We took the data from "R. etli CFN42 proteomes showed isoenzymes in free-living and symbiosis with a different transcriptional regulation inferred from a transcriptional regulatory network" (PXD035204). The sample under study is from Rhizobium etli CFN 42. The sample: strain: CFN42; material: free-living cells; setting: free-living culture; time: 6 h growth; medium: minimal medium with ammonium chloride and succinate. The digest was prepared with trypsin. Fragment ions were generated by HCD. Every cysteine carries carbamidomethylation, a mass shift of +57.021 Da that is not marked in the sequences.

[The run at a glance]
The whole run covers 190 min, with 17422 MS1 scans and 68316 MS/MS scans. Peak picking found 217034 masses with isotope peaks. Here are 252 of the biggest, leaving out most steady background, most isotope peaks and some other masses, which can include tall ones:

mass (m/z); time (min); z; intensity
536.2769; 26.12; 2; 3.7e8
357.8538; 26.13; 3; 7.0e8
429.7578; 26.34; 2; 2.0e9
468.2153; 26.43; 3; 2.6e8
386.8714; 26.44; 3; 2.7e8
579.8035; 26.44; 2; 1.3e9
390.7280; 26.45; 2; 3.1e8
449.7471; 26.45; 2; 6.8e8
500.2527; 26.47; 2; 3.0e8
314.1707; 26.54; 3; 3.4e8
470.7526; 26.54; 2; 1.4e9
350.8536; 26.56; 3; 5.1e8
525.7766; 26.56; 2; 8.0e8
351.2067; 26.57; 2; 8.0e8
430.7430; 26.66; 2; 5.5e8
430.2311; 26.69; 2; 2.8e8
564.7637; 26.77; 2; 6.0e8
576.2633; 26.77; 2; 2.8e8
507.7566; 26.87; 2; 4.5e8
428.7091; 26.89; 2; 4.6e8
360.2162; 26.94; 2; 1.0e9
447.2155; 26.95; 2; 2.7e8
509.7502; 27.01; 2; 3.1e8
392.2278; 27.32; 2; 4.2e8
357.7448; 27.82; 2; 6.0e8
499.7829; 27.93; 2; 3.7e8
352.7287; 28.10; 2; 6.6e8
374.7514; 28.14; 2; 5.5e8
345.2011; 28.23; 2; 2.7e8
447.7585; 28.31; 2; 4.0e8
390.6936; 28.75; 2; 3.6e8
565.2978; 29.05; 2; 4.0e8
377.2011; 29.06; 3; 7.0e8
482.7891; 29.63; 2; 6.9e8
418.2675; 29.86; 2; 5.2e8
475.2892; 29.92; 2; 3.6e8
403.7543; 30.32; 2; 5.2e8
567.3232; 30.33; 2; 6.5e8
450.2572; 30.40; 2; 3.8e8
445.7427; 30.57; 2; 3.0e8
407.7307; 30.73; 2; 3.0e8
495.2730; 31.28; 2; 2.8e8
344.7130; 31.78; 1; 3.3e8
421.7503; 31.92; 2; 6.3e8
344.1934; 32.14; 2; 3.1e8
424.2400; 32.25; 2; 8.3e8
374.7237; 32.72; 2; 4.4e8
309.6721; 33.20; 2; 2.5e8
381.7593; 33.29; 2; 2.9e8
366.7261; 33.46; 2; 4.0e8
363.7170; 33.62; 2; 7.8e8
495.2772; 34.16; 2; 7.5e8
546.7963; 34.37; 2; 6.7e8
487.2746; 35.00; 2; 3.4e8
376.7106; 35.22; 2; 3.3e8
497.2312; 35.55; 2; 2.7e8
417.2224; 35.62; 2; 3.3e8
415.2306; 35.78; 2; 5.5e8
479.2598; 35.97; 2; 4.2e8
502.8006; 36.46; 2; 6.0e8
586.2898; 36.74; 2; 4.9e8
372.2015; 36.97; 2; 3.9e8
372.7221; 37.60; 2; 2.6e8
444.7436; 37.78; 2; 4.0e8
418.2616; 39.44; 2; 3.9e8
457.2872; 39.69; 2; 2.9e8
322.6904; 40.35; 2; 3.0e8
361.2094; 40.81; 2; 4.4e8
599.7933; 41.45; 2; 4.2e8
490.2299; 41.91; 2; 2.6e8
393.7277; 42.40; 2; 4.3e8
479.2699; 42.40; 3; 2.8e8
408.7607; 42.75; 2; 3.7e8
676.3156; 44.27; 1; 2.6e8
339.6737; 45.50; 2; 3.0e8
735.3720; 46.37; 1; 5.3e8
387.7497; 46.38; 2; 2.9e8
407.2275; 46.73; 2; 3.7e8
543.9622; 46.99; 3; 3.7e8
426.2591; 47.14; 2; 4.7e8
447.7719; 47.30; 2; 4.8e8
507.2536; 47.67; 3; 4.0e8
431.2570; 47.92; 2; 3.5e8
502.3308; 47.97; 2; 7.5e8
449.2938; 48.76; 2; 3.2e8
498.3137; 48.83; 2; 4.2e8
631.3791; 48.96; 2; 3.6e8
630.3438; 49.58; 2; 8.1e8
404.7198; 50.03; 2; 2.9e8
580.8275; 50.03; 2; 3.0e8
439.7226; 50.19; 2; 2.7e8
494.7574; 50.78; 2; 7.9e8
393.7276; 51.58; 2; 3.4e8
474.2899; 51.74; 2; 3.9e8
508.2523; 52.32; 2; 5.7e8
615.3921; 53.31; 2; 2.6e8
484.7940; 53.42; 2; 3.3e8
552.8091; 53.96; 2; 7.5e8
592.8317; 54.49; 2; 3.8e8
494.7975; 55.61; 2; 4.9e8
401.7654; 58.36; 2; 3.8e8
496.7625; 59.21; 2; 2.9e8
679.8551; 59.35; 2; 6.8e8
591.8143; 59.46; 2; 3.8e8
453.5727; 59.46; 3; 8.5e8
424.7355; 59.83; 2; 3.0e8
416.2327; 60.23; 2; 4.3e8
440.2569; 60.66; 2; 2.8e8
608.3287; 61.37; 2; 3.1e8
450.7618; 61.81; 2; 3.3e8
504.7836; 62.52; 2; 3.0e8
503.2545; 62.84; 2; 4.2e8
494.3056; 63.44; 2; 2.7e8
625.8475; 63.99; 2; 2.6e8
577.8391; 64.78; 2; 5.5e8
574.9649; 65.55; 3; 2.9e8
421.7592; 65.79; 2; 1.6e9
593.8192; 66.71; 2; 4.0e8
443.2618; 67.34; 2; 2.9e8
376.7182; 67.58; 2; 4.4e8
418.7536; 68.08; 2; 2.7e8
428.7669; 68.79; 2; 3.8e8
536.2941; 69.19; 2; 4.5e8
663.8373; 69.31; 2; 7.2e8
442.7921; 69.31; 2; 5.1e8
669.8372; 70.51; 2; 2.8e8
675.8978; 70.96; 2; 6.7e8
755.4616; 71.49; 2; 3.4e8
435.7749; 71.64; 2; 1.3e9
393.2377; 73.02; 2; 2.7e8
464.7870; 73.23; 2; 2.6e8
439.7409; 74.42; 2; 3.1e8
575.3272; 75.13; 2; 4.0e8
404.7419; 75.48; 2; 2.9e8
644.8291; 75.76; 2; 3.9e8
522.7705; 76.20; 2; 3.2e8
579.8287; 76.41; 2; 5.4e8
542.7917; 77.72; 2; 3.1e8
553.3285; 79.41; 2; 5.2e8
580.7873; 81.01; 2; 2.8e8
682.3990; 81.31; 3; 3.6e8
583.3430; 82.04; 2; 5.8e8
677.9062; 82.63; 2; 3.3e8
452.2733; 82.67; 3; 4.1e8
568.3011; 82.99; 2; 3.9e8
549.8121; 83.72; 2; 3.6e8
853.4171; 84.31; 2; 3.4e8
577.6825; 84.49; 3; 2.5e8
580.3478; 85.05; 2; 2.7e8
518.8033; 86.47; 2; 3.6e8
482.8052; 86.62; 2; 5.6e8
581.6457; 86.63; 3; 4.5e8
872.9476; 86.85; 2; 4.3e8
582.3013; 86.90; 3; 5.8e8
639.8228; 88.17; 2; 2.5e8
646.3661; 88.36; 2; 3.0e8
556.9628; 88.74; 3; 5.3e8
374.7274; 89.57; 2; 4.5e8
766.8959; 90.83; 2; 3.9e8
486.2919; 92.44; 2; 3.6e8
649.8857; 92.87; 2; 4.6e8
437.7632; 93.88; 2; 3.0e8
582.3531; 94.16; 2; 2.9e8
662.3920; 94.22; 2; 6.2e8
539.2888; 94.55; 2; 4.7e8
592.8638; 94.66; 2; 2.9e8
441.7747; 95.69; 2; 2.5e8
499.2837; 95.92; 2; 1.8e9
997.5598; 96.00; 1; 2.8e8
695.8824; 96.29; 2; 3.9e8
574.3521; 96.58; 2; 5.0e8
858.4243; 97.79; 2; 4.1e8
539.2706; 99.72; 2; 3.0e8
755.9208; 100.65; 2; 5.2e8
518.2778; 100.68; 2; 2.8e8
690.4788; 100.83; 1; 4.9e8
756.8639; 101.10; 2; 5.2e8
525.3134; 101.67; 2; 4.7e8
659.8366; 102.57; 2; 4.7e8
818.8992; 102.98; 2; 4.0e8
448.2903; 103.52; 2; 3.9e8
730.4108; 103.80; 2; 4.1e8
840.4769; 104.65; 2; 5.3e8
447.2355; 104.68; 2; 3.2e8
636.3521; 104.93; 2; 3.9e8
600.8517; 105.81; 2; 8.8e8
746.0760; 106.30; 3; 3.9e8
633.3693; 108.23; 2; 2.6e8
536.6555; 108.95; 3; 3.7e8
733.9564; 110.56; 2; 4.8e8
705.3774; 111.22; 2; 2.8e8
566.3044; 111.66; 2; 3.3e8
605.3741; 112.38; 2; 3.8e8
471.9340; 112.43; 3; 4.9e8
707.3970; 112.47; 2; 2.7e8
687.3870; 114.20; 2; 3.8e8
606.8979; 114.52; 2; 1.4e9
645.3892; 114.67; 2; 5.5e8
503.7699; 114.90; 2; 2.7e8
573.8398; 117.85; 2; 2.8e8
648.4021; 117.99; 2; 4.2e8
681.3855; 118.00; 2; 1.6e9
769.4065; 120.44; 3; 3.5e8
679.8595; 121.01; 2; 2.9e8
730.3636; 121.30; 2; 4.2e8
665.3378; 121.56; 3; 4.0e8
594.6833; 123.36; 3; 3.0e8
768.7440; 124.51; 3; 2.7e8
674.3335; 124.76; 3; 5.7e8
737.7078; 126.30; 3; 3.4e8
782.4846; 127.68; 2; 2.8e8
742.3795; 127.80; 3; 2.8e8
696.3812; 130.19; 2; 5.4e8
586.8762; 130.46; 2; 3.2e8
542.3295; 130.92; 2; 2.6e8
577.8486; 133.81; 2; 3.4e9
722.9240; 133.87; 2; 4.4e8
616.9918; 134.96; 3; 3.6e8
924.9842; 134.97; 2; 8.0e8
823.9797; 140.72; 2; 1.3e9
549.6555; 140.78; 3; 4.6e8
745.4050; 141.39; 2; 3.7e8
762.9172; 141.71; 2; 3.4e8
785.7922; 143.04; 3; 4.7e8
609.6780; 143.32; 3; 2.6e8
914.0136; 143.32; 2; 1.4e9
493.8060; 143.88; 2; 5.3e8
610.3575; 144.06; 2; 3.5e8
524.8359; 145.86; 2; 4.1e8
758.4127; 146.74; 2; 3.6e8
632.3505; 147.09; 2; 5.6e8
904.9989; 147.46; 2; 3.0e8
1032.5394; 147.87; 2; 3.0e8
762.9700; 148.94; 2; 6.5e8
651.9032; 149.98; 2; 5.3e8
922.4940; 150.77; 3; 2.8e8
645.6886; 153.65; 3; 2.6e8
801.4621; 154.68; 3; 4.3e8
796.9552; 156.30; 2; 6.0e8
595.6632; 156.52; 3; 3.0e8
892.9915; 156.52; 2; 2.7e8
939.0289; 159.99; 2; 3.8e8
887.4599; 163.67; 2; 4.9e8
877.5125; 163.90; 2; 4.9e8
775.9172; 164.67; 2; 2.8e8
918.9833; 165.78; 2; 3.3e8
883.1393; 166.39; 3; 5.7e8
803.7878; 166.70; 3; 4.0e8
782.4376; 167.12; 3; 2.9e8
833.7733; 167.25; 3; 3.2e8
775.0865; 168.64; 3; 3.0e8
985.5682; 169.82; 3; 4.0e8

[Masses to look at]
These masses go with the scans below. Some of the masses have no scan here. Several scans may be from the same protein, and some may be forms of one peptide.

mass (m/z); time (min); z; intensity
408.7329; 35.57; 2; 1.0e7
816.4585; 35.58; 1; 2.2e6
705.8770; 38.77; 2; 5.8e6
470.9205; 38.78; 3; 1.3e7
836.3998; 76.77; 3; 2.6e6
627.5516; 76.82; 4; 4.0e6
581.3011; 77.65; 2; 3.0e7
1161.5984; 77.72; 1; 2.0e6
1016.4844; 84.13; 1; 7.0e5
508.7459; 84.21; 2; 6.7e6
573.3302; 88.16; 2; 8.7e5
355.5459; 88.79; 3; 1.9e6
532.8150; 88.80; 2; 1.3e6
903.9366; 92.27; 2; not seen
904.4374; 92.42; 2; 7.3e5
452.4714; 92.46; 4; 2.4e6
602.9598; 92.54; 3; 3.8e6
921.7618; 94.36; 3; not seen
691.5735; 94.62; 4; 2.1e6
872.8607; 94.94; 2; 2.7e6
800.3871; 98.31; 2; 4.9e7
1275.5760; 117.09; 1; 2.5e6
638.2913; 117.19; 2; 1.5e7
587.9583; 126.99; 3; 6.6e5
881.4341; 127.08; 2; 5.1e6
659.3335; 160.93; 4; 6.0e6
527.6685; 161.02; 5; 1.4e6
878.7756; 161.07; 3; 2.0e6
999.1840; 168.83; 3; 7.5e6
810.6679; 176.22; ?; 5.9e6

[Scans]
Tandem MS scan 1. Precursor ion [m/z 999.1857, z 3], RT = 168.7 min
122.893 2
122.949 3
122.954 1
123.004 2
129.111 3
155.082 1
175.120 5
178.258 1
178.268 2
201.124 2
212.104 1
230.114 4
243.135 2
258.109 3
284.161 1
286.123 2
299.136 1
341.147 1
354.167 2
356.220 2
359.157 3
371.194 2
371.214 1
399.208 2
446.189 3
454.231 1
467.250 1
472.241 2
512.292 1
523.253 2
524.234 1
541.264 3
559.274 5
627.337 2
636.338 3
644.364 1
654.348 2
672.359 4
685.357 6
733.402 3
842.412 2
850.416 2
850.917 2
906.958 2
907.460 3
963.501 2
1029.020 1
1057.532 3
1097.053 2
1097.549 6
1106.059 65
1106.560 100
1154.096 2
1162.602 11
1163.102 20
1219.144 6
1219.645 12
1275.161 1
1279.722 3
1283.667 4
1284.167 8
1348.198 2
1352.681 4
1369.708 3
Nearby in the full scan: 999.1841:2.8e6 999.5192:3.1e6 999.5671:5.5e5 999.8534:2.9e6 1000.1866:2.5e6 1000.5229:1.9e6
Plausible peptides:
1. LSTQELLPGMILSNEPGYYRPGSFGIR (99%)
Source protein: Probable aminopeptidase P protein (RHE_CH02827, Q2K6E1)
Identified fragments: 175.120 [y1 +R], 733.402 [y7], 1369.708 [y12], 685.357 [y12^2], 850.416 [y15^2 +SNE], 906.958 [y16^2 +L], 963.501 [y17^2 +I], 1029.020 [y18^2 +M], 1057.532 [y19^2 +G], 1106.059 [y20^2 +P], 1162.602 [y21^2 +L], 1219.144 [y22^2 +L], 1283.667 [y23^2 +E], 201.124 [b2 +LS], 559.274 [b5 +TQE], 672.359 [b6 +L], 1352.681 [y12-NH3], 1097.053 [y20-H2O^2], 1097.549 [y20-NH3^2], 1154.096 [y21-NH3^2], 1275.161 [y23-NH3^2], 284.161 [b3-H2O], 541.264 [b5-H2O], 654.348 [b6-H2O], 644.364 [a6], 155.082 [internal PG], 212.104 [internal TQ-H2O], 230.114 [internal TQ], 243.135 [internal EL], 258.109 [internal QE], 286.123 [internal PGM], 341.147 [internal NEP], 356.220 [internal ELL], 359.157 [internal TQE], 371.194 [internal QEL], 399.208 [internal LPGM], 446.189 [internal STQE], 472.241 [internal TQEL], 512.292 [internal PGMIL], 850.917 [y15^2 13C], 907.460 [y16^2 13C], 1106.560 [y20^2 13C], 1163.102 [y21^2 13C], 1219.645 [y22^2 13C], 1284.167 [y23^2 13C]

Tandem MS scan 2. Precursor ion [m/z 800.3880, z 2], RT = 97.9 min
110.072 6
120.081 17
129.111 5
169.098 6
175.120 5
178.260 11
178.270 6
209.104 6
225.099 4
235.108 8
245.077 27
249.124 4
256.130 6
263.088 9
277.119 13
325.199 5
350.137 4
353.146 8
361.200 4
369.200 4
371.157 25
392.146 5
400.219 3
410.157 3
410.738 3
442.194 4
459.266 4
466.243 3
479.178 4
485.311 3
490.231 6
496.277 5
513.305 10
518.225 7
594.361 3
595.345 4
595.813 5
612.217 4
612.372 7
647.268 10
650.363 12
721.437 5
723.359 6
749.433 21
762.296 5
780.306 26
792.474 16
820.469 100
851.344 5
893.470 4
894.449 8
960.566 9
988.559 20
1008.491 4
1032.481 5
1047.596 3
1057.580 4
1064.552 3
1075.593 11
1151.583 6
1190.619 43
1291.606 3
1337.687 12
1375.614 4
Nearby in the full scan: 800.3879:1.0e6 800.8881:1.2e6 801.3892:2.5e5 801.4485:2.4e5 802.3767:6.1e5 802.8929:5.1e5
Plausible peptides:
1. APRPVEVAPASDFED (99%)
Source protein: Hypothetical conserved protein (RHE_CH01383, Q2KAF0)
Identified fragments: 263.088 [y2 +ED], 410.157 [y3 +F], 612.217 [y5 +SD], 780.306 [y7 +PA], 851.344 [y8 +A], 169.098 [b2 +AP], 325.199 [b3 +R], 650.363 [b6 +PVE], 749.433 [b7 +V], 820.469 [b8 +A], 410.738 [b8^2], 459.266 [b9^2 +P], 988.559 [b10 +A], 1075.593 [b11 +S], 1190.619 [b12 +D], 595.813 [b12^2], 1337.687 [b13 +F], 245.077 [y2-H2O], 392.146 [y3-H2O], 762.296 [y7-H2O], 1057.580 [b11-H2O], 721.437 [a7], 792.474 [a8], 960.566 [a10], 1047.596 [a11], 249.124 [internal FE-CO], 256.130 [internal PAS], 277.119 [internal FE], 350.137 [internal SDF], 371.157 [internal PASD], 479.178 [internal SDFE], 496.277 [internal PVEVA], 518.225 [internal PASDF], 647.268 [internal PASDFE], 120.081 [Imm-F]

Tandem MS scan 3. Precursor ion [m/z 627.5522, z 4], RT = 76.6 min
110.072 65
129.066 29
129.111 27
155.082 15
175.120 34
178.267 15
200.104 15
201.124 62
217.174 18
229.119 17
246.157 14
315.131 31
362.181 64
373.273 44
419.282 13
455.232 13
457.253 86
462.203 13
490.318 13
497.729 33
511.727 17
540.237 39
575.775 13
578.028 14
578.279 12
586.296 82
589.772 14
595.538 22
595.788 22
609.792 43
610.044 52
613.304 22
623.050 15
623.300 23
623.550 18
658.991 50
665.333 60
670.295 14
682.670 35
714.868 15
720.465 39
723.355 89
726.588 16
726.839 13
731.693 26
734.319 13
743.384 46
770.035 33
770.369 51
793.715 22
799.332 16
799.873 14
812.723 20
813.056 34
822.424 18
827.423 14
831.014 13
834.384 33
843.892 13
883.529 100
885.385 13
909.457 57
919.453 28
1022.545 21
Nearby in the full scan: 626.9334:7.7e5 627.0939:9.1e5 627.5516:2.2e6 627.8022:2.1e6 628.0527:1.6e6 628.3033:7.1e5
Plausible peptides:
1. AGADFAHGTGHGVGSYLSVHEGPQR (99%)
Source protein: Probable aminopeptidase P protein (RHE_CH02827, Q2K6E1)
Identified fragments: 175.120 [y1 +R], 457.253 [y4 +GPQ], 586.296 [y5 +E], 723.355 [y6 +H], 362.181 [y6^2], 822.424 [y7 +V], 909.457 [y8 +S], 455.232 [y8^2], 1022.545 [y9 +L], 665.333 [y12^2 +GSY], 714.868 [y13^2 +V], 743.384 [y14^2 +G], 919.453 [y18^2], 613.304 [y18^3], 658.991 [y19^3 +H], 682.670 [y20^3 +A], 731.693 [y21^3 +F], 770.035 [y22^3 +D], 793.715 [y23^3 +A], 595.538 [y23^4], 812.723 [y24^3 +G], 609.792 [y24^4], 129.066 [b2 +AG], 200.104 [b3 +A], 315.131 [b4 +D], 462.203 [b5 +F], 670.295 [b7 +AH], 885.385 [b10 +GTG], 511.727 [b11^2 +H], 540.237 [b12^2 +G], 589.772 [b13^2 +V], 799.873 [b17^2], 734.319 [b16-H2O^2], 834.384 [b18-H2O^2], 623.050 [p-H2O^4], 623.300 [p-NH3^4], 155.082 [internal GP], 201.124 [internal LS], 110.072 [Imm-H], 595.788 [y23^4 13C], 610.044 [y24^4 13C], 623.550 [p-NH3^4 13C], 770.369 [y22^3 13C], 813.056 [y24^3 13C]

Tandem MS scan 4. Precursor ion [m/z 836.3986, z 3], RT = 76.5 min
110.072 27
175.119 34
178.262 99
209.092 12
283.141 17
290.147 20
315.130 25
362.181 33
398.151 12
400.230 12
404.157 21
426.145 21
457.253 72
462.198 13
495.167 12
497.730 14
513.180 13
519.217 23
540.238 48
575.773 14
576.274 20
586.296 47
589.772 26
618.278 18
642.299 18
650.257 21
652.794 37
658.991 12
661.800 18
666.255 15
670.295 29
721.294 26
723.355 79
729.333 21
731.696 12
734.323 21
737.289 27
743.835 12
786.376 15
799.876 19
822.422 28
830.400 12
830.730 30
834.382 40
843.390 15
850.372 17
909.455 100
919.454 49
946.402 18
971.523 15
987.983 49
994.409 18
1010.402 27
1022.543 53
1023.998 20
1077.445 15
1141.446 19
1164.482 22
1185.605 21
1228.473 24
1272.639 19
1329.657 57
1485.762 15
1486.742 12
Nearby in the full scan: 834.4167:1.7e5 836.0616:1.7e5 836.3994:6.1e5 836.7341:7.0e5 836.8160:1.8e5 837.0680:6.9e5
The same neutral mass as scan 3, in a different charge state and at about the same time. Shared peaks include scan 3's y4, y5, y6, y6^2, y7, y8, y9 and y18^2.
Plausible peptides:
1. AGADFAHGTGHGVGSYLSVHEGPQR (99%)
Source protein: Probable aminopeptidase P protein (RHE_CH02827, Q2K6E1)
Identified fragments: 175.119 [y1 +R], 400.230 [y3 +PQ], 457.253 [y4 +G], 586.296 [y5 +E], 723.355 [y6 +H], 362.181 [y6^2], 822.422 [y7 +V], 909.455 [y8 +S], 1022.543 [y9 +L], 1185.605 [y10 +Y], 1272.639 [y11 +S], 1329.657 [y12 +G], 919.454 [y18^2], 987.983 [y19^2 +H], 315.130 [b4], 462.198 [b5 +F], 670.295 [b7 +AH], 540.238 [b12^2], 589.772 [b13^2 +V], 618.278 [b14^2 +G], 661.800 [b15^2 +S], 799.876 [b17^2 +YL], 843.390 [b18^2 +S], 652.794 [b15-H2O^2], 734.323 [b16-H2O^2], 834.382 [b18-H2O^2], 642.299 [a7], 830.400 [p-H2O^3], 830.730 [p-NH3^3], 283.141 [internal GPQ], 110.072 [Imm-H]

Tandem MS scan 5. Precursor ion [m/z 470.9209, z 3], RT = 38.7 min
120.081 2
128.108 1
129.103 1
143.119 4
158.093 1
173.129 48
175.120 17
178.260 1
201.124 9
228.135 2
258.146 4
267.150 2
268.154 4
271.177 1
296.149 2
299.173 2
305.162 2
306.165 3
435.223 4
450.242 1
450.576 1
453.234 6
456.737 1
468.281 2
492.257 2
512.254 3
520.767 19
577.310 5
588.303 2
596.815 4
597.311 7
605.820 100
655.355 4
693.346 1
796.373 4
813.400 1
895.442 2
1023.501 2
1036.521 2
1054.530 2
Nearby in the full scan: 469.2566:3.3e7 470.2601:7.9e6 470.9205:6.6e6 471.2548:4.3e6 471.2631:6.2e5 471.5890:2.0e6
Plausible peptides:
1. TVGIGAVSEEHRR (99%)
Source protein: Probable aminopeptidase P protein (RHE_CH02827, Q2K6E1)
Identified fragments: 175.120 [y1 +R], 468.281 [y3 +HR], 813.400 [y6 +SEE], 456.737 [y7^2 +V], 492.257 [y8^2 +A], 520.767 [y9^2 +G], 577.310 [y10^2 +I], 605.820 [y11^2 +G], 655.355 [y12^2 +V], 201.124 [b2 +TV], 258.146 [b3 +G], 158.093 [y1-NH3], 796.373 [y6-NH3], 895.442 [y7-NH3], 1023.501 [y9-NH3], 512.254 [y9-NH3^2], 596.815 [y11-H2O^2], 173.129 [a2], 228.135 [internal GIG], 299.173 [internal GIGA]

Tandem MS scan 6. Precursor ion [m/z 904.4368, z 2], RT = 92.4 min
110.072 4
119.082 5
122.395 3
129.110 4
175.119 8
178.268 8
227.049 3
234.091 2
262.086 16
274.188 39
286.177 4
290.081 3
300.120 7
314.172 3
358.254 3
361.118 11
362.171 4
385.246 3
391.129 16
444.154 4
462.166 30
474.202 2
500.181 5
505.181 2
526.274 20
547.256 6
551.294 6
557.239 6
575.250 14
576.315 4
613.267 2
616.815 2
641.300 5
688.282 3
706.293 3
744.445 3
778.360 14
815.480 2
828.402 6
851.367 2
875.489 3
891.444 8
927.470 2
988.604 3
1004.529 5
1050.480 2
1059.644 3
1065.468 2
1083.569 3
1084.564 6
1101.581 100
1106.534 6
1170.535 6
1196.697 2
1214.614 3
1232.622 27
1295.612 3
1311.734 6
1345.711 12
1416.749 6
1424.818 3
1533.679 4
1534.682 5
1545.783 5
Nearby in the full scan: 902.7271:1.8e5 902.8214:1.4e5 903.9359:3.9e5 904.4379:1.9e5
Plausible peptides:
1. TCEALMPLIHDHDVR with an M+1 precursor (99%)
Source protein: Probable aminopeptidase P protein (RHE_CH02827, Q2K6E1)
Identified fragments: 175.119 [y1 +R], 274.188 [y2 +V], 526.274 [y4 +HD], 641.300 [y5 +D], 778.360 [y6 +H], 891.444 [y7 +I], 1004.529 [y8 +L], 1101.581 [y9 +P], 551.294 [y9^2], 1232.622 [y10 +M], 616.815 [y10^2], 1345.711 [y11 +L], 1416.749 [y12 +A], 1545.783 [y13 +E], 262.086 [b2 +TC], 391.129 [b3 +E], 462.166 [b4 +A], 575.250 [b5 +L], 706.293 [b6 +M], 1533.679 [b13], 1083.569 [y9-H2O], 1084.564 [y9-NH3], 1214.614 [y10-H2O], 444.154 [b4-H2O], 557.239 [b5-H2O], 688.282 [b6-H2O], 234.091 [a2], 547.256 [a5], 290.081 [internal CE], 314.172 [internal EAL], 361.118 [internal CEA], 474.202 [internal CEAL], 505.181 [internal HDHD], 576.315 [internal PLIHD], 110.072 [Imm-H], 1534.682 [b13 13C]

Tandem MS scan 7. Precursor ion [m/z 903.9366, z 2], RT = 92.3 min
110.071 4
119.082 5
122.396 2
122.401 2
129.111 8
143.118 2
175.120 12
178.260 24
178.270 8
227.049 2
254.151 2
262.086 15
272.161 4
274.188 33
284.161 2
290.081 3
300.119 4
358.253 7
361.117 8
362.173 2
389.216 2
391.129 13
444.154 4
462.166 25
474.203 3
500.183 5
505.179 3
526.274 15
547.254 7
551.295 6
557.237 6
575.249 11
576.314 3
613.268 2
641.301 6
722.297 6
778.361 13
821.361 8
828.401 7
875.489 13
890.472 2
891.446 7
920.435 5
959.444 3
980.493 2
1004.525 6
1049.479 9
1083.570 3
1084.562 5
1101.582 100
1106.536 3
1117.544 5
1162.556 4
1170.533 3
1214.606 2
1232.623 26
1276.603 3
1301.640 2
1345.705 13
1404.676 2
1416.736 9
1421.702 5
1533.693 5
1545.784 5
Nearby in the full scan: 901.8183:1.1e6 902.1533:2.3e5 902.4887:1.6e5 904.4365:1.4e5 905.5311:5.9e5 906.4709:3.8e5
Plausible peptides:
1. TCEALMPLIHDHDVR (99%)
Source protein: Probable aminopeptidase P protein (RHE_CH02827, Q2K6E1)
Identified fragments: 175.120 [y1 +R], 274.188 [y2 +V], 389.216 [y3 +D], 526.274 [y4 +H], 641.301 [y5 +D], 778.361 [y6 +H], 891.446 [y7 +I], 1004.525 [y8 +L], 1101.582 [y9 +P], 551.295 [y9^2], 1232.623 [y10 +M], 1345.705 [y11 +L], 1416.736 [y12 +A], 1545.784 [y13 +E], 262.086 [b2 +TC], 391.129 [b3 +E], 462.166 [b4 +A], 575.249 [b5 +L], 1533.693 [b13], 1083.570 [y9-H2O], 1084.562 [y9-NH3], 1214.606 [y10-H2O], 444.154 [b4-H2O], 557.237 [b5-H2O], 547.254 [a5], 290.081 [internal CE], 361.117 [internal CEA], 474.203 [internal CEAL], 505.179 [internal HDHD], 576.314 [internal PLIHD], 110.071 [Imm-H]

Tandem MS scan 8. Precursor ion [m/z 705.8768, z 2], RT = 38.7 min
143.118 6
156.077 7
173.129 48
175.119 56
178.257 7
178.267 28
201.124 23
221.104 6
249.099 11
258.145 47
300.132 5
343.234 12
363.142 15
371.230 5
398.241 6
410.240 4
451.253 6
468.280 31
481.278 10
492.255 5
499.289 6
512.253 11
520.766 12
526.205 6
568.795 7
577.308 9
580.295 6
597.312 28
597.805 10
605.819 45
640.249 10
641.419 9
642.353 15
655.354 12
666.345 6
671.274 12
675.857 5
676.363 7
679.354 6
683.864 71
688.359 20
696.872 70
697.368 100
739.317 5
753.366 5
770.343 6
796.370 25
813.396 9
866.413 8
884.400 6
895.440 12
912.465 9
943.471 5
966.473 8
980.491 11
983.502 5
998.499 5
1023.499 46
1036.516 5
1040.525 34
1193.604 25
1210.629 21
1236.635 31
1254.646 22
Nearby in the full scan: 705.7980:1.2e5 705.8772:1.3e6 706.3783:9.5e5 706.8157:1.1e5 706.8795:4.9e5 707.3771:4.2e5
Same neutral mass as scan 5, in a different charge state and at about the same time. The peaks in common include scan 5's y1, y3, y6, y8^2, y9^2, y10^2, y11^2 and y12^2.
Plausible peptides:
1. TVGIGAVSEEHRR (99%)
Source protein: Probable aminopeptidase P protein (RHE_CH02827, Q2K6E1)
Identified fragments: 175.119 [y1 +R], 468.280 [y3 +HR], 813.396 [y6 +SEE], 912.465 [y7 +V], 983.502 [y8 +A], 492.255 [y8^2], 1040.525 [y9 +G], 520.766 [y9^2], 577.308 [y10^2 +I], 1210.629 [y11 +G], 605.819 [y11^2], 655.354 [y12^2 +V], 201.124 [b2 +TV], 258.145 [b3 +G], 371.230 [b4 +I], 499.289 [b6 +GA], 943.471 [b10], 1236.635 [b12 +HR], 451.253 [y3-NH3], 580.295 [y4-NH3], 796.370 [y6-NH3], 895.440 [y7-NH3], 966.473 [y8-NH3], 1023.499 [y9-NH3], 512.253 [y9-NH3^2], 568.795 [y10-NH3^2], 1193.604 [y11-NH3], 410.240 [b5-H2O], 481.278 [b6-H2O], 173.129 [a2], 343.234 [a4], 696.872 [p-H2O^2], 697.368 [p-NH3^2]

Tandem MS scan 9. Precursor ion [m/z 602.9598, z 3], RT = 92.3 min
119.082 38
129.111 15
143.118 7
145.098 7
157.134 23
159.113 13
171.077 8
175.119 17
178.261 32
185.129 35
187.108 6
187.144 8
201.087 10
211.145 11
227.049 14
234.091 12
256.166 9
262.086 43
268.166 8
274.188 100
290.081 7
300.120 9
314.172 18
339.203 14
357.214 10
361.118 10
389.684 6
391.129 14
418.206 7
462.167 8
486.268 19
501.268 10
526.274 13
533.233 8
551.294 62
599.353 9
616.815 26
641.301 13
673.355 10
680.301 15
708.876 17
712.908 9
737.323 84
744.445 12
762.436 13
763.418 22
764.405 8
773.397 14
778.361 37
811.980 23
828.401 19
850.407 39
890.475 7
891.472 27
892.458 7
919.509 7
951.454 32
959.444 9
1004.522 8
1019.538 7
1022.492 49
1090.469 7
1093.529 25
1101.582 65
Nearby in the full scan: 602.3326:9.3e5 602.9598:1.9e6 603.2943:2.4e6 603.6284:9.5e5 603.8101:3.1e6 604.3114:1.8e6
The same neutral mass as scan 7, at another charge and at about the same time. Shared peaks include scan 7's y1, y2, y4, y5, y6, y8, y9 and y9^2.
Plausible peptides:
1. TCEALMPLIHDHDVR (99%)
Source protein: Probable aminopeptidase P protein (RHE_CH02827, Q2K6E1)
Identified fragments: 175.119 [y1 +R], 274.188 [y2 +V], 526.274 [y4 +HD], 641.301 [y5 +D], 778.361 [y6 +H], 389.684 [y6^2], 1004.522 [y8 +LI], 1101.582 [y9 +P], 551.294 [y9^2], 616.815 [y10^2 +M], 673.355 [y11^2 +L], 708.876 [y12^2 +A], 773.397 [y13^2 +E], 262.086 [b2 +TC], 391.129 [b3 +E], 462.167 [b4 +A], 234.091 [a2], 314.172 [internal EAL], 361.118 [internal CEA]
Likely also present: IAATLGFDENR, charge 2, m/z 603.81; its peaks: 185.129 [b2], 256.166 [b3], 357.214 [b4], 418.206 [y3], 533.233 [y4], 680.301 [y5], 737.323 [y6], 850.407 [y7], 951.454 [y8], 1022.492 [y9], 1093.529 [y10]

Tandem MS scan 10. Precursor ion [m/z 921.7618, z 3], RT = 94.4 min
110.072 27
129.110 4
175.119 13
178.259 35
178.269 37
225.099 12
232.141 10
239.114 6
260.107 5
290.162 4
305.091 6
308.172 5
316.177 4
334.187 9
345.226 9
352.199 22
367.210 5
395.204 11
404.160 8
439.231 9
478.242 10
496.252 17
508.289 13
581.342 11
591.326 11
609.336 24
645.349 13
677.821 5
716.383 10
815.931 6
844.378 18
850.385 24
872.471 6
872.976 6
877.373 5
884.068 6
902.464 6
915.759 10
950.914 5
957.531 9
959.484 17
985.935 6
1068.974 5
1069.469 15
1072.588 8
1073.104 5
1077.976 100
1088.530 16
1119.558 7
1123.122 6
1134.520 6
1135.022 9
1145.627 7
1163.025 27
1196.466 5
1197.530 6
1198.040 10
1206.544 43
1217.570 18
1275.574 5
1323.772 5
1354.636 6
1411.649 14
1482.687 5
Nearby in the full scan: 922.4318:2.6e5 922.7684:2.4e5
Plausible peptides:
1. LTHSGLPSAEQCAGHEEGWAHYLGR (99%)
Source protein: Hypothetical conserved protein (RHE_CH02687, Q2K6S8)
Identified fragments: 175.119 [y1 +R], 232.141 [y2 +G], 345.226 [y3 +L], 508.289 [y4 +Y], 645.349 [y5 +H], 716.383 [y6 +A], 902.464 [y7 +W], 959.484 [y8 +G], 1088.530 [y9 +E], 1217.570 [y10 +E], 1354.636 [y11 +H], 677.821 [y11^2], 1411.649 [y12 +G], 1482.687 [y13 +A], 985.935 [y17^2], 1077.976 [y19^2 +PS], 1134.520 [y20^2 +L], 1163.025 [y21^2 +G], 1206.544 [y22^2 +S], 850.385 [y23^3 +H], 884.068 [y24^3 +T], 352.199 [b3 +LTH], 439.231 [b4 +S], 496.252 [b5 +G], 609.336 [b6 +L], 877.373 [y15-NH3^2], 1068.974 [y19-H2O^2], 1069.469 [y19-NH3^2], 1197.530 [y22-H2O^2], 1198.040 [y22-NH3^2], 334.187 [b3-H2O], 478.242 [b5-H2O], 591.326 [b6-H2O], 581.342 [a6], 915.759 [p-H2O^3], 225.099 [internal HS], 239.114 [internal TH], 395.204 [internal HSGL], 110.072 [Imm-H], 1135.022 [y20^2 13C]

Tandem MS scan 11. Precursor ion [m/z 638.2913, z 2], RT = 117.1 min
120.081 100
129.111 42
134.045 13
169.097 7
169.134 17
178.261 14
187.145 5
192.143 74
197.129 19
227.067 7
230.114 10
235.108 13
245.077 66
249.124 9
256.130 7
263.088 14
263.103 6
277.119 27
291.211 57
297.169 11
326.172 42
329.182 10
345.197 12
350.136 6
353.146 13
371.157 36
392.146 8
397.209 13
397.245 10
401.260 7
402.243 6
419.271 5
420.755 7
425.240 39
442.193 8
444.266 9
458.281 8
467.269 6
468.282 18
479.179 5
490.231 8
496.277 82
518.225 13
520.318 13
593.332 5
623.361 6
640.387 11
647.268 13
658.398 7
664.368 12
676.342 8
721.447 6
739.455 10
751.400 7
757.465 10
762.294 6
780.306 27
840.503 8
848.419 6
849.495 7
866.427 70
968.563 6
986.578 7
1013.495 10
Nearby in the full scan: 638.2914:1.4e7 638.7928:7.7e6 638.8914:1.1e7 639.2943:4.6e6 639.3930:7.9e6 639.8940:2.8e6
Against scan 2, this peptide measures about 324.19 Da lighter. Shared peaks include scan 2's y2 and y7. Moved by the same mass: scan 2's b6 to 326.172 (b3 here), b7 to 425.240 (b4 here), b8 to 496.277 (b5 here), b10 to 664.368 (b7 here), b11 to 751.400 (b8 here).
Plausible peptides:
1. PVEVAPASDFED (99%)
Source protein: Hypothetical conserved protein (RHE_CH01383, Q2KAF0)
Identified fragments: 134.045 [y1 +D], 263.088 [y2 +E], 780.306 [y7], 197.129 [b2 +PV], 326.172 [b3 +E], 425.240 [b4 +V], 496.277 [b5 +A], 593.332 [b6 +P], 664.368 [b7 +A], 751.400 [b8 +S], 866.427 [b9 +D], 1013.495 [b10 +F], 245.077 [y2-H2O], 392.146 [y3-H2O], 762.294 [y7-H2O], 848.419 [b9-H2O], 169.134 [a2], 397.245 [a4], 468.282 [a5], 169.097 [internal AP], 235.108 [internal DF-CO], 249.124 [internal FE-CO], 256.130 [internal PAS], 263.103 [internal DF], 277.119 [internal FE], 350.136 [internal SDF], 371.157 [internal PASD], 397.209 [internal EVAP], 479.179 [internal SDFE], 518.225 [internal PASDF], 647.268 [internal PASDFE], 120.081 [Imm-F]

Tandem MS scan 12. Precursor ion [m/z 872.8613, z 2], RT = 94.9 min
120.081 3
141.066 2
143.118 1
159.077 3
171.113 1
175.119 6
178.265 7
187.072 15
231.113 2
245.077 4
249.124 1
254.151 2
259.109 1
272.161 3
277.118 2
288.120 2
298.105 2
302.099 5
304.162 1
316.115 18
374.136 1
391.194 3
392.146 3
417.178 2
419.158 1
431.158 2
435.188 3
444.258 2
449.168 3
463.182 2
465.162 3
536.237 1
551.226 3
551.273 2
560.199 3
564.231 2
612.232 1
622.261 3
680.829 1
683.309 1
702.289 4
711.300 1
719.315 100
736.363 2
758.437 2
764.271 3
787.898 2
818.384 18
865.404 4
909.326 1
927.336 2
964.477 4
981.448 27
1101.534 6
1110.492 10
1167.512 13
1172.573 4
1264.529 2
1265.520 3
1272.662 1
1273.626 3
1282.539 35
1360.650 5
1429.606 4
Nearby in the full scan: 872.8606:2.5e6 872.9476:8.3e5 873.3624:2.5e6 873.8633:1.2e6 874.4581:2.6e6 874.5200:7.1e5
Plausible peptides:
1. ADEFN(+0.98)GEYVPACSER (99%)
Source protein: Probable aminopeptidase P protein (RHE_CH02827, Q2K6E1)
Identified fragments: 175.119 [y1 +R], 304.162 [y2 +E], 391.194 [y3 +S], 551.226 [y4 +C], 622.261 [y5 +A], 719.315 [y6 +P], 818.384 [y7 +V], 981.448 [y8 +Y], 1110.492 [y9 +E], 1167.512 [y10 +G], 1282.539 [y11 +N(+0.98)], 1429.606 [y12 +F], 187.072 [b2 +AD], 316.115 [b3 +E], 463.182 [b4 +F], 764.271 [b7 +N(+0.98)GE], 927.336 [b8 +Y], 702.289 [y6-NH3], 1264.529 [y11-H2O], 1265.520 [y11-NH3], 298.105 [b3-H2O], 560.199 [b5-H2O], 909.326 [b8-H2O], 159.077 [a2], 288.120 [a3], 435.188 [a4], 245.077 [internal DE], 249.124 [internal EF-CO], 259.109 [internal EF-H2O], 277.118 [internal EF], 302.099 [internal N(+0.98)GE], 374.136 [internal DEF-H2O], 392.146 [internal DEF], 449.168 [internal EFN(+0.98)G], 465.162 [internal N(+0.98)GEY], 120.081 [Imm-F]

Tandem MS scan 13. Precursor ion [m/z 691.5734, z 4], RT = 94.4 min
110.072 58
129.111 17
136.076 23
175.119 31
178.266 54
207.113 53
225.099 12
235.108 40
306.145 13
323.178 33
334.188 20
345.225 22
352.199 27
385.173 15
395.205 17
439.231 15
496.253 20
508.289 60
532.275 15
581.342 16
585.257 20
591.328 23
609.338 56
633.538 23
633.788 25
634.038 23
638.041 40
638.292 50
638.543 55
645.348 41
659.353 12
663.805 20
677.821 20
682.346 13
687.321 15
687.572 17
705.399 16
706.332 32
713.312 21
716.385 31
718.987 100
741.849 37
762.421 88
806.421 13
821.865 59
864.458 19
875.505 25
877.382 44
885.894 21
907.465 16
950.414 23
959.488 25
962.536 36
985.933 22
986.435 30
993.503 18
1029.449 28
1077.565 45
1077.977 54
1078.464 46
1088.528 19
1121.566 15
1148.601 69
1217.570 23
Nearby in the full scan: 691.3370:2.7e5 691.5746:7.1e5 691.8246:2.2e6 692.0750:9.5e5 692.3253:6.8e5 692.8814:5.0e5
The same neutral mass as scan 10, at another charge and at about the same time. Recurring here: scan 10's y5, y6, y8, y9, y10, y11^2, y17^2 and y19^2.
Plausible peptides:
1. LTHSGLPSAEQCAGHEEGWAHYLGR (99%)
Source protein: Hypothetical conserved protein (RHE_CH02687, Q2K6S8)
Identified fragments: 175.119 [y1 +R], 345.225 [y3 +LG], 508.289 [y4 +Y], 645.348 [y5 +H], 323.178 [y5^2], 716.385 [y6 +A], 959.488 [y8 +GW], 1088.528 [y9 +E], 1217.570 [y10 +E], 677.821 [y11^2 +H], 706.332 [y12^2 +G], 741.849 [y13^2 +A], 821.865 [y14^2 +C], 885.894 [y15^2 +Q], 950.414 [y16^2 +E], 985.933 [y17^2 +A], 1029.449 [y18^2 +S], 1077.977 [y19^2 +P], 718.987 [y19^3], 638.041 [y23^4], 352.199 [b3 +LTH], 439.231 [b4 +S], 496.253 [b5 +G], 609.338 [b6 +L], 864.458 [b9 +PSA], 993.503 [b10 +E], 1121.566 [b11 +Q], 877.382 [y15-NH3^2], 334.188 [b3-H2O], 591.328 [b6-H2O], 581.342 [a6], 687.321 [p-NH3^4], 225.099 [internal HS], 385.173 [internal PSAE], 395.205 [internal HSGL], 110.072 [Imm-H], 136.076 [Imm-Y], 638.292 [y23^4 13C], 638.543 [y23^4 13C2], 687.572 [p-NH3^4 13C], 986.435 [y17^2 13C]

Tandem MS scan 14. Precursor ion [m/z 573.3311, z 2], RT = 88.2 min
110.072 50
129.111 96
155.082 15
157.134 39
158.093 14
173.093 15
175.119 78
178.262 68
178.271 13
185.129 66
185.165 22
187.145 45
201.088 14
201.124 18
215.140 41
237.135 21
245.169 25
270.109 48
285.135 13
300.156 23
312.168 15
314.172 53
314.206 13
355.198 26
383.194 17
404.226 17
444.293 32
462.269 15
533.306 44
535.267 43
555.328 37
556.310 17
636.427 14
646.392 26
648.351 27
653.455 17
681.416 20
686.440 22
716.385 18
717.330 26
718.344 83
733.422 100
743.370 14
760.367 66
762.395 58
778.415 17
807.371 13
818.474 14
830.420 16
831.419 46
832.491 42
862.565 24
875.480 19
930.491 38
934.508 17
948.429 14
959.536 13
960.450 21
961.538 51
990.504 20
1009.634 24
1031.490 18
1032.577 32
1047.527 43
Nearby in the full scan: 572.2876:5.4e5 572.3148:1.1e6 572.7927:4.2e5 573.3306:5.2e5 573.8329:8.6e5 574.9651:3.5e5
Plausible peptides:
1. IAEVSIATVSR (99%)
Source protein: Probable transcriptional regulator protein, LacI family (RHE_CH03647, Q2K434)
Identified fragments: 175.119 [y1 +R], 462.269 [y4 +TVS], 533.306 [y5 +A], 646.392 [y6 +I], 733.422 [y7 +S], 832.491 [y8 +V], 961.538 [y9 +E], 1032.577 [y10 +A], 185.129 [b2 +IA], 314.172 [b3 +E], 158.093 [y1-NH3], 157.134 [a2], 300.156 [internal AEV]

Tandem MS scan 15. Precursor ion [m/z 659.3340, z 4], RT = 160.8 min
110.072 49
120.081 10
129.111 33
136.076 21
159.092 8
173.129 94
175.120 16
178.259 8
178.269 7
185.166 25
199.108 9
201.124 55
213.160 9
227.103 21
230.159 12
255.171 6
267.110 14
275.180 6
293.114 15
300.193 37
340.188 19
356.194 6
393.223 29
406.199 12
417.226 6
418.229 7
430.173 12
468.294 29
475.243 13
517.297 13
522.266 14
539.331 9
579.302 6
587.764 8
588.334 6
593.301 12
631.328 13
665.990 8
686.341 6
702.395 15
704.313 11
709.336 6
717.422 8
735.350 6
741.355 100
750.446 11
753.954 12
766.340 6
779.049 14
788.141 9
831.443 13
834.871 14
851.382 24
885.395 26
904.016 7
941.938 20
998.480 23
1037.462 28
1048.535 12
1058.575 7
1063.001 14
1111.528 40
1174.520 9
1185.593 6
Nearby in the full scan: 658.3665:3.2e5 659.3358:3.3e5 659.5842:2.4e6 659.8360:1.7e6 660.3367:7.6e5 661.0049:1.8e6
Plausible peptides:
1. SLVIPELLTHDELHWFNDYHR (99%)
Source protein: Probable aminopeptidase P protein (RHE_CH02827, Q2K6E1)
Identified fragments: 175.120 [y1 +R], 475.243 [y3 +YH], 704.313 [y5 +ND], 851.382 [y6 +F], 1037.462 [y7 +W], 1174.520 [y8 +H], 587.764 [y8^2], 766.340 [y11^2 +DEL], 834.871 [y12^2 +H], 885.395 [y13^2 +T], 941.938 [y14^2 +L], 998.480 [y15^2 +L], 665.990 [y15^3], 1063.001 [y16^2 +E], 1111.528 [y17^2 +P], 741.355 [y17^3], 779.049 [y18^3 +I], 201.124 [b2 +SL], 300.193 [b3 +V], 173.129 [a2], 185.166 [internal LV-CO], 199.108 [internal PE-CO], 213.160 [internal LV], 227.103 [internal PE], 340.188 [internal IPE], 110.072 [Imm-H], 120.081 [Imm-F], 136.076 [Imm-Y], 159.092 [Imm-W]

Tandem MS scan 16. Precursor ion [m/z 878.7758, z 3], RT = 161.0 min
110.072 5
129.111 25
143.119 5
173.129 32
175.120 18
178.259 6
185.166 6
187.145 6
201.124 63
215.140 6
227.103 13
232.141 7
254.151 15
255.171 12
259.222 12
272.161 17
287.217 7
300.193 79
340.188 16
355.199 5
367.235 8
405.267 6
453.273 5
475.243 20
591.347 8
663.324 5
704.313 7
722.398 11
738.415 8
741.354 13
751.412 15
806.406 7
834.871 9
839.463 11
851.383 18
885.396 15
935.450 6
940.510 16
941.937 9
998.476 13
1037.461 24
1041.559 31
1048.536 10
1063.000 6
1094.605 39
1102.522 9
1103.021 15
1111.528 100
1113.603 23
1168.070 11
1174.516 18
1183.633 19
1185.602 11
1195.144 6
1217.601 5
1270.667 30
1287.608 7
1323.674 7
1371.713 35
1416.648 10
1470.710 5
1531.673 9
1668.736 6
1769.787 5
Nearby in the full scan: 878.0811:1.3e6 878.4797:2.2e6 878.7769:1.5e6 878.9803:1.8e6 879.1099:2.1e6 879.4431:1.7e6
The same neutral mass as scan 15, in a different charge state and at about the same time. Recurring here: that scan's y7, y8, y12^2, y13^2, y14^2, y15^2, y16^2 and y17^2.
Plausible peptides:
1. SLVIPELLTHDELHWFNDYHR (99%)
Source protein: Probable aminopeptidase P protein (RHE_CH02827, Q2K6E1)
Identified fragments: 175.120 [y1 +R], 475.243 [y3 +YH], 704.313 [y5 +ND], 851.383 [y6 +F], 1037.461 [y7 +W], 1174.516 [y8 +H], 1287.608 [y9 +L], 1416.648 [y10 +E], 1531.673 [y11 +D], 1668.736 [y12 +H], 834.871 [y12^2], 1769.787 [y13 +T], 885.396 [y13^2], 941.937 [y14^2 +L], 998.476 [y15^2 +L], 1063.000 [y16^2 +E], 1111.528 [y17^2 +P], 1168.070 [y18^2 +I], 1217.601 [y19^2 +V], 201.124 [b2 +SL], 300.193 [b3 +V], 1102.522 [y17-H2O^2], 1103.021 [y17-NH3^2], 173.129 [a2], 187.145 [internal LT-CO], 215.140 [internal LT], 227.103 [internal PE], 340.188 [internal IPE], 453.273 [internal IPEL], 110.072 [Imm-H]

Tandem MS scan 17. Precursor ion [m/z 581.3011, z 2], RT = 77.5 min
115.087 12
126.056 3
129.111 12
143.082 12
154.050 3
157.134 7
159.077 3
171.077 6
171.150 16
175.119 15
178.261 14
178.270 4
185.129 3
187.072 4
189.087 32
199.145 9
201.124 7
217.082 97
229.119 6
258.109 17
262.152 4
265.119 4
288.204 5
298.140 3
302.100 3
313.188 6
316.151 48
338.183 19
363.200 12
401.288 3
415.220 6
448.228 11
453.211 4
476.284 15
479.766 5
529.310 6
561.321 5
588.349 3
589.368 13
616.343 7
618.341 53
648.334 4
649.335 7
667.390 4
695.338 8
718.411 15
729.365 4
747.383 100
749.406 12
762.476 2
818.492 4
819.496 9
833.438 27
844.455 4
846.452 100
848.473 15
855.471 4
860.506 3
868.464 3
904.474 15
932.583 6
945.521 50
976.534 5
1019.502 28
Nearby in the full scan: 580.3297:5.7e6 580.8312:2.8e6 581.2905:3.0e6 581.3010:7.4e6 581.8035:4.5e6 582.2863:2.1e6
Plausible peptides:
1. SEVVEGCIIR (99%)
Source protein: 2,3,4,5-tetrahydropyridine-2,6-dicarboxylate N-succinyltransferase (dapD, Q2KD46)
Identified fragments: 175.119 [y1 +R], 288.204 [y2 +I], 401.288 [y3 +I], 561.321 [y4 +C], 618.341 [y5 +G], 747.383 [y6 +E], 846.452 [y7 +V], 945.521 [y8 +V], 217.082 [b2 +SE], 316.151 [b3 +V], 415.220 [b4 +V], 298.140 [b3-H2O], 189.087 [a2], 159.077 [internal EG-CO], 171.150 [internal VV-CO], 187.072 [internal EG], 199.145 [internal VV], 201.124 [internal EV-CO], 229.119 [internal EV]

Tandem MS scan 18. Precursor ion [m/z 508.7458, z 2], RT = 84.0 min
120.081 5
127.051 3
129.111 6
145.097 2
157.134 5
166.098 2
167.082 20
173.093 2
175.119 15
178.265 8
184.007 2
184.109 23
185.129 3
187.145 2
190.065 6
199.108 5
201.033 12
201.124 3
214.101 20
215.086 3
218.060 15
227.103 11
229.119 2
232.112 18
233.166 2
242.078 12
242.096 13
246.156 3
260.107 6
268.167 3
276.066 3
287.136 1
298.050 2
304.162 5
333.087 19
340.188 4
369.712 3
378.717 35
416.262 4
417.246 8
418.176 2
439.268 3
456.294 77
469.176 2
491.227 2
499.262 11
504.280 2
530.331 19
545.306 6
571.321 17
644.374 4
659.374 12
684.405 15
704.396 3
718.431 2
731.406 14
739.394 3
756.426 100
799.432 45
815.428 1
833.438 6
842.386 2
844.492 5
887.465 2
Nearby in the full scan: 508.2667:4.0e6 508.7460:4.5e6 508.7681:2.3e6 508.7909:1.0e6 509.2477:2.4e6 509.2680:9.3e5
Plausible peptides:
1. GCDLDPLAR (99%)
Source protein: Probable aminopeptidase P protein (RHE_CH02827, Q2K6E1)
Identified fragments: 175.119 [y1 +R], 246.156 [y2 +A], 456.294 [y4 +PL], 571.321 [y5 +D], 684.405 [y6 +L], 799.432 [y7 +D], 218.060 [b2 +GC], 333.087 [b3 +D], 439.268 [y4-NH3], 190.065 [a2]

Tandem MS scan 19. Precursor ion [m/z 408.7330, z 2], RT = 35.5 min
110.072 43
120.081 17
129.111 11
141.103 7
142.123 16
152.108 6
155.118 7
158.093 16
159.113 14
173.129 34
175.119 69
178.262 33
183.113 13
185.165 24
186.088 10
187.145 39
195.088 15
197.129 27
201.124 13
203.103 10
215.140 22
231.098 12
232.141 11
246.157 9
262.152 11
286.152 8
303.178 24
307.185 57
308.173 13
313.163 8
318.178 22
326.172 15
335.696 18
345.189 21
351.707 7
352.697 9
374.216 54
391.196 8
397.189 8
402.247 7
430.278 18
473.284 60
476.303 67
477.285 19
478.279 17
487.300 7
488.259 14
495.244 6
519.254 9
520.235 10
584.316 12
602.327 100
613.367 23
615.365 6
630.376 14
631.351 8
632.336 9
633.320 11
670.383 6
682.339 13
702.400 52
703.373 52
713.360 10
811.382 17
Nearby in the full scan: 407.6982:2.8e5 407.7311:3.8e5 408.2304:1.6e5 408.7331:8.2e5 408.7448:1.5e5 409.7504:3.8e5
Plausible peptides:
1. LTEVAAGR (99%)
Source protein: Hypothetical conserved protein (RHE_CH02687, Q2K6S8)
Identified fragments: 175.119 [y1 +R], 232.141 [y2 +G], 303.178 [y3 +A], 374.216 [y4 +A], 473.284 [y5 +V], 602.327 [y6 +E], 703.373 [y7 +T], 215.140 [b2 +LT], 158.093 [y1-NH3], 286.152 [y3-NH3], 584.316 [y6-H2O], 197.129 [b2-H2O], 326.172 [b3-H2O], 187.145 [a2]

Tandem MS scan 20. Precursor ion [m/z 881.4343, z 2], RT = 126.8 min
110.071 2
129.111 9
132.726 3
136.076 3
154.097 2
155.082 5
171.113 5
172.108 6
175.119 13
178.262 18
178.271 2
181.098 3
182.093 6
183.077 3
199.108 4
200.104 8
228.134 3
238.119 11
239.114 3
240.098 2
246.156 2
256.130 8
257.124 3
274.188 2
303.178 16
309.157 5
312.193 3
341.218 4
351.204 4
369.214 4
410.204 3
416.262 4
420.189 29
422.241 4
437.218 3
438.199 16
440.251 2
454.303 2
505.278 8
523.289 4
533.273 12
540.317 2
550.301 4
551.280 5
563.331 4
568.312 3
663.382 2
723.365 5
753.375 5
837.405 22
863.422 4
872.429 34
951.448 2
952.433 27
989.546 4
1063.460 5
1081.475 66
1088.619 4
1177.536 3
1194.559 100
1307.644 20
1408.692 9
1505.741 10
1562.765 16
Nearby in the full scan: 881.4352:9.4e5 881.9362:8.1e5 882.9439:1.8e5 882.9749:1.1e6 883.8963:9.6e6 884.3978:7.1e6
Plausible peptides:
1. QAGPTIIEDNCFIGAR (99%)
Source protein: 2,3,4,5-tetrahydropyridine-2,6-dicarboxylate N-succinyltransferase (dapD, Q2KD46)
Identified fragments: 175.119 [y1 +R], 246.156 [y2 +A], 303.178 [y3 +G], 416.262 [y4 +I], 563.331 [y5 +F], 723.365 [y6 +C], 837.405 [y7 +N], 952.433 [y8 +D], 1081.475 [y9 +E], 1194.559 [y10 +I], 1307.644 [y11 +I], 1408.692 [y12 +T], 1505.741 [y13 +P], 753.375 [y13^2], 1562.765 [y14 +G], 200.104 [b2 +QA], 257.124 [b3 +G], 568.312 [b6 +PTI], 1063.460 [y9-H2O], 1177.536 [y10-NH3], 182.093 [b2-H2O], 183.077 [b2-NH3], 239.114 [b3-H2O], 240.098 [b3-NH3], 437.218 [b5-H2O], 438.199 [b5-NH3], 550.301 [b6-H2O], 551.280 [b6-NH3], 663.382 [b7-H2O], 172.108 [a2], 540.317 [a6], 872.429 [p-H2O^2], 155.082 [internal GP], 171.113 [internal IG], 181.098 [internal PT-H2O], 199.108 [internal PT], 238.119 [internal GPT-H2O], 256.130 [internal GPT], 312.193 [internal PTI], 369.214 [internal GPTI]

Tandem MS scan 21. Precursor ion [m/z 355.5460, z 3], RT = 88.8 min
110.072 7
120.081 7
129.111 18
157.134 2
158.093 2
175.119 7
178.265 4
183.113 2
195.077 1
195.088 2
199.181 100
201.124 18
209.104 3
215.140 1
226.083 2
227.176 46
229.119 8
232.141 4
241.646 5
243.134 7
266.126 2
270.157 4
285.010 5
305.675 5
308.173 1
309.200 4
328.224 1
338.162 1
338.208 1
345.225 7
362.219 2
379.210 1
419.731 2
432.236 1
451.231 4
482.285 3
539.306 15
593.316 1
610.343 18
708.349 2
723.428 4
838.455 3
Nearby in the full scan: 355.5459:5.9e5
Plausible peptides:
1. ILDLAGHLGR (99%)
Source protein: Hypothetical conserved protein (RHE_CH01256, Q2KAS5)
Identified fragments: 175.119 [y1 +R], 232.141 [y2 +G], 345.225 [y3 +L], 482.285 [y4 +H], 241.646 [y4^2], 539.306 [y5 +G], 270.157 [y5^2], 610.343 [y6 +A], 305.675 [y6^2], 723.428 [y7 +L], 362.219 [y7^2], 838.455 [y8 +D], 419.731 [y8^2], 227.176 [b2 +IL], 158.093 [y1-NH3], 593.316 [y6-NH3], 199.181 [a2], 195.088 [internal GH], 201.124 [internal LD-CO], 229.119 [internal LD], 266.126 [internal AGH], 308.173 [internal GHL], 379.210 [internal LAGH], 110.072 [Imm-H]

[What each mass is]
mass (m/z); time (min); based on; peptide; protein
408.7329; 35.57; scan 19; LTEVAAGR; Hypothetical conserved protein (Q2K6S8)
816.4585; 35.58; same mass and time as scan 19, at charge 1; LTEVAAGR; Hypothetical conserved protein (Q2K6S8)
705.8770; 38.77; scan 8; TVGIGAVSEEHRR; Probable aminopeptidase P protein (Q2K6E1)
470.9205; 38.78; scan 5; TVGIGAVSEEHRR; Probable aminopeptidase P protein (Q2K6E1)
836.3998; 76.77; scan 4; AGADFAHGTGHGVGSYLSVHEGPQR; Probable aminopeptidase P protein (Q2K6E1)
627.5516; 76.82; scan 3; AGADFAHGTGHGVGSYLSVHEGPQR; Probable aminopeptidase P protein (Q2K6E1)
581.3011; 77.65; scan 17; SEVVEGCIIR; dapD
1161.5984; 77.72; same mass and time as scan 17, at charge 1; SEVVEGCIIR; dapD
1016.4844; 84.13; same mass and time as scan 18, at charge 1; GCDLDPLAR; Probable aminopeptidase P protein (Q2K6E1)
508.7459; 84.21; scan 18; GCDLDPLAR; Probable aminopeptidase P protein (Q2K6E1)
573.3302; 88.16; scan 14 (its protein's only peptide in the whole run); IAEVSIATVSR; Probable transcriptional regulator protein, LacI family (Q2K434) (rests on one peptide)
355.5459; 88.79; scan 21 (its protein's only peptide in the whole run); ILDLAGHLGR; Hypothetical conserved protein (Q2KAS5) (rests on one peptide)
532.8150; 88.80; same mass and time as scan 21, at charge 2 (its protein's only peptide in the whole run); ILDLAGHLGR; Hypothetical conserved protein (Q2KAS5) (rests on one peptide)
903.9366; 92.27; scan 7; TCEALMPLIHDHDVR; Probable aminopeptidase P protein (Q2K6E1)
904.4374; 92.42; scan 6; TCEALMPLIHDHDVR with an M+1 precursor; Probable aminopeptidase P protein (Q2K6E1)
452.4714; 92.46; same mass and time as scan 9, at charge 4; TCEALMPLIHDHDVR; Probable aminopeptidase P protein (Q2K6E1)
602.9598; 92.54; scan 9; TCEALMPLIHDHDVR; Probable aminopeptidase P protein (Q2K6E1)
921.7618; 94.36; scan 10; LTHSGLPSAEQCAGHEEGWAHYLGR; Hypothetical conserved protein (Q2K6S8)
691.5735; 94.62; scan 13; LTHSGLPSAEQCAGHEEGWAHYLGR; Hypothetical conserved protein (Q2K6S8)
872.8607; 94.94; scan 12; ADEFN(+0.98)GEYVPACSER; Probable aminopeptidase P protein (Q2K6E1)
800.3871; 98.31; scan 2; APRPVEVAPASDFED; Hypothetical conserved protein (Q2KAF0)
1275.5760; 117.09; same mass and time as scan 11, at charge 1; PVEVAPASDFED; Hypothetical conserved protein (Q2KAF0)
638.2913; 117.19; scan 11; PVEVAPASDFED; Hypothetical conserved protein (Q2KAF0)
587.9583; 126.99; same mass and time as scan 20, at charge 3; QAGPTIIEDNCFIGAR; dapD
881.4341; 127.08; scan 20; QAGPTIIEDNCFIGAR; dapD
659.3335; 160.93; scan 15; SLVIPELLTHDELHWFNDYHR; Probable aminopeptidase P protein (Q2K6E1)
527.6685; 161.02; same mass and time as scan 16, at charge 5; SLVIPELLTHDELHWFNDYHR; Probable aminopeptidase P protein (Q2K6E1)
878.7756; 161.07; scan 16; SLVIPELLTHDELHWFNDYHR; Probable aminopeptidase P protein (Q2K6E1)
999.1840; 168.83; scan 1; LSTQELLPGMILSNEPGYYRPGSFGIR; Probable aminopeptidase P protein (Q2K6E1)
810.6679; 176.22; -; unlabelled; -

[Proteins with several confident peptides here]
- Scans 1, 3, 4, 5, 6, 7, 8, 9, 12, 15, 16 and 18: 7 peptides of Probable aminopeptidase P protein (RHE_CH02827, Q2K6E1). These scans cover residues 55-69, 443-455, 478-486, 492-516, 520-546, 580-600 and 602-616 of its 628 residues.
- Scans 2 and 11: 2 peptides of Hypothetical conserved protein (RHE_CH01383, Q2KAF0). These scans cover residues 179-193 of its 193 residues.
- Scans 10, 13 and 19: 2 peptides of Hypothetical conserved protein (RHE_CH02687, Q2K6S8). These scans cover residues 109-141 of its 152 residues.
- Scans 17 and 20: 2 peptides of 2,3,4,5-tetrahydropyridine-2,6-dicarboxylate N-succinyltransferase (dapD, Q2KD46). These scans cover residues 179-204 of its 286 residues.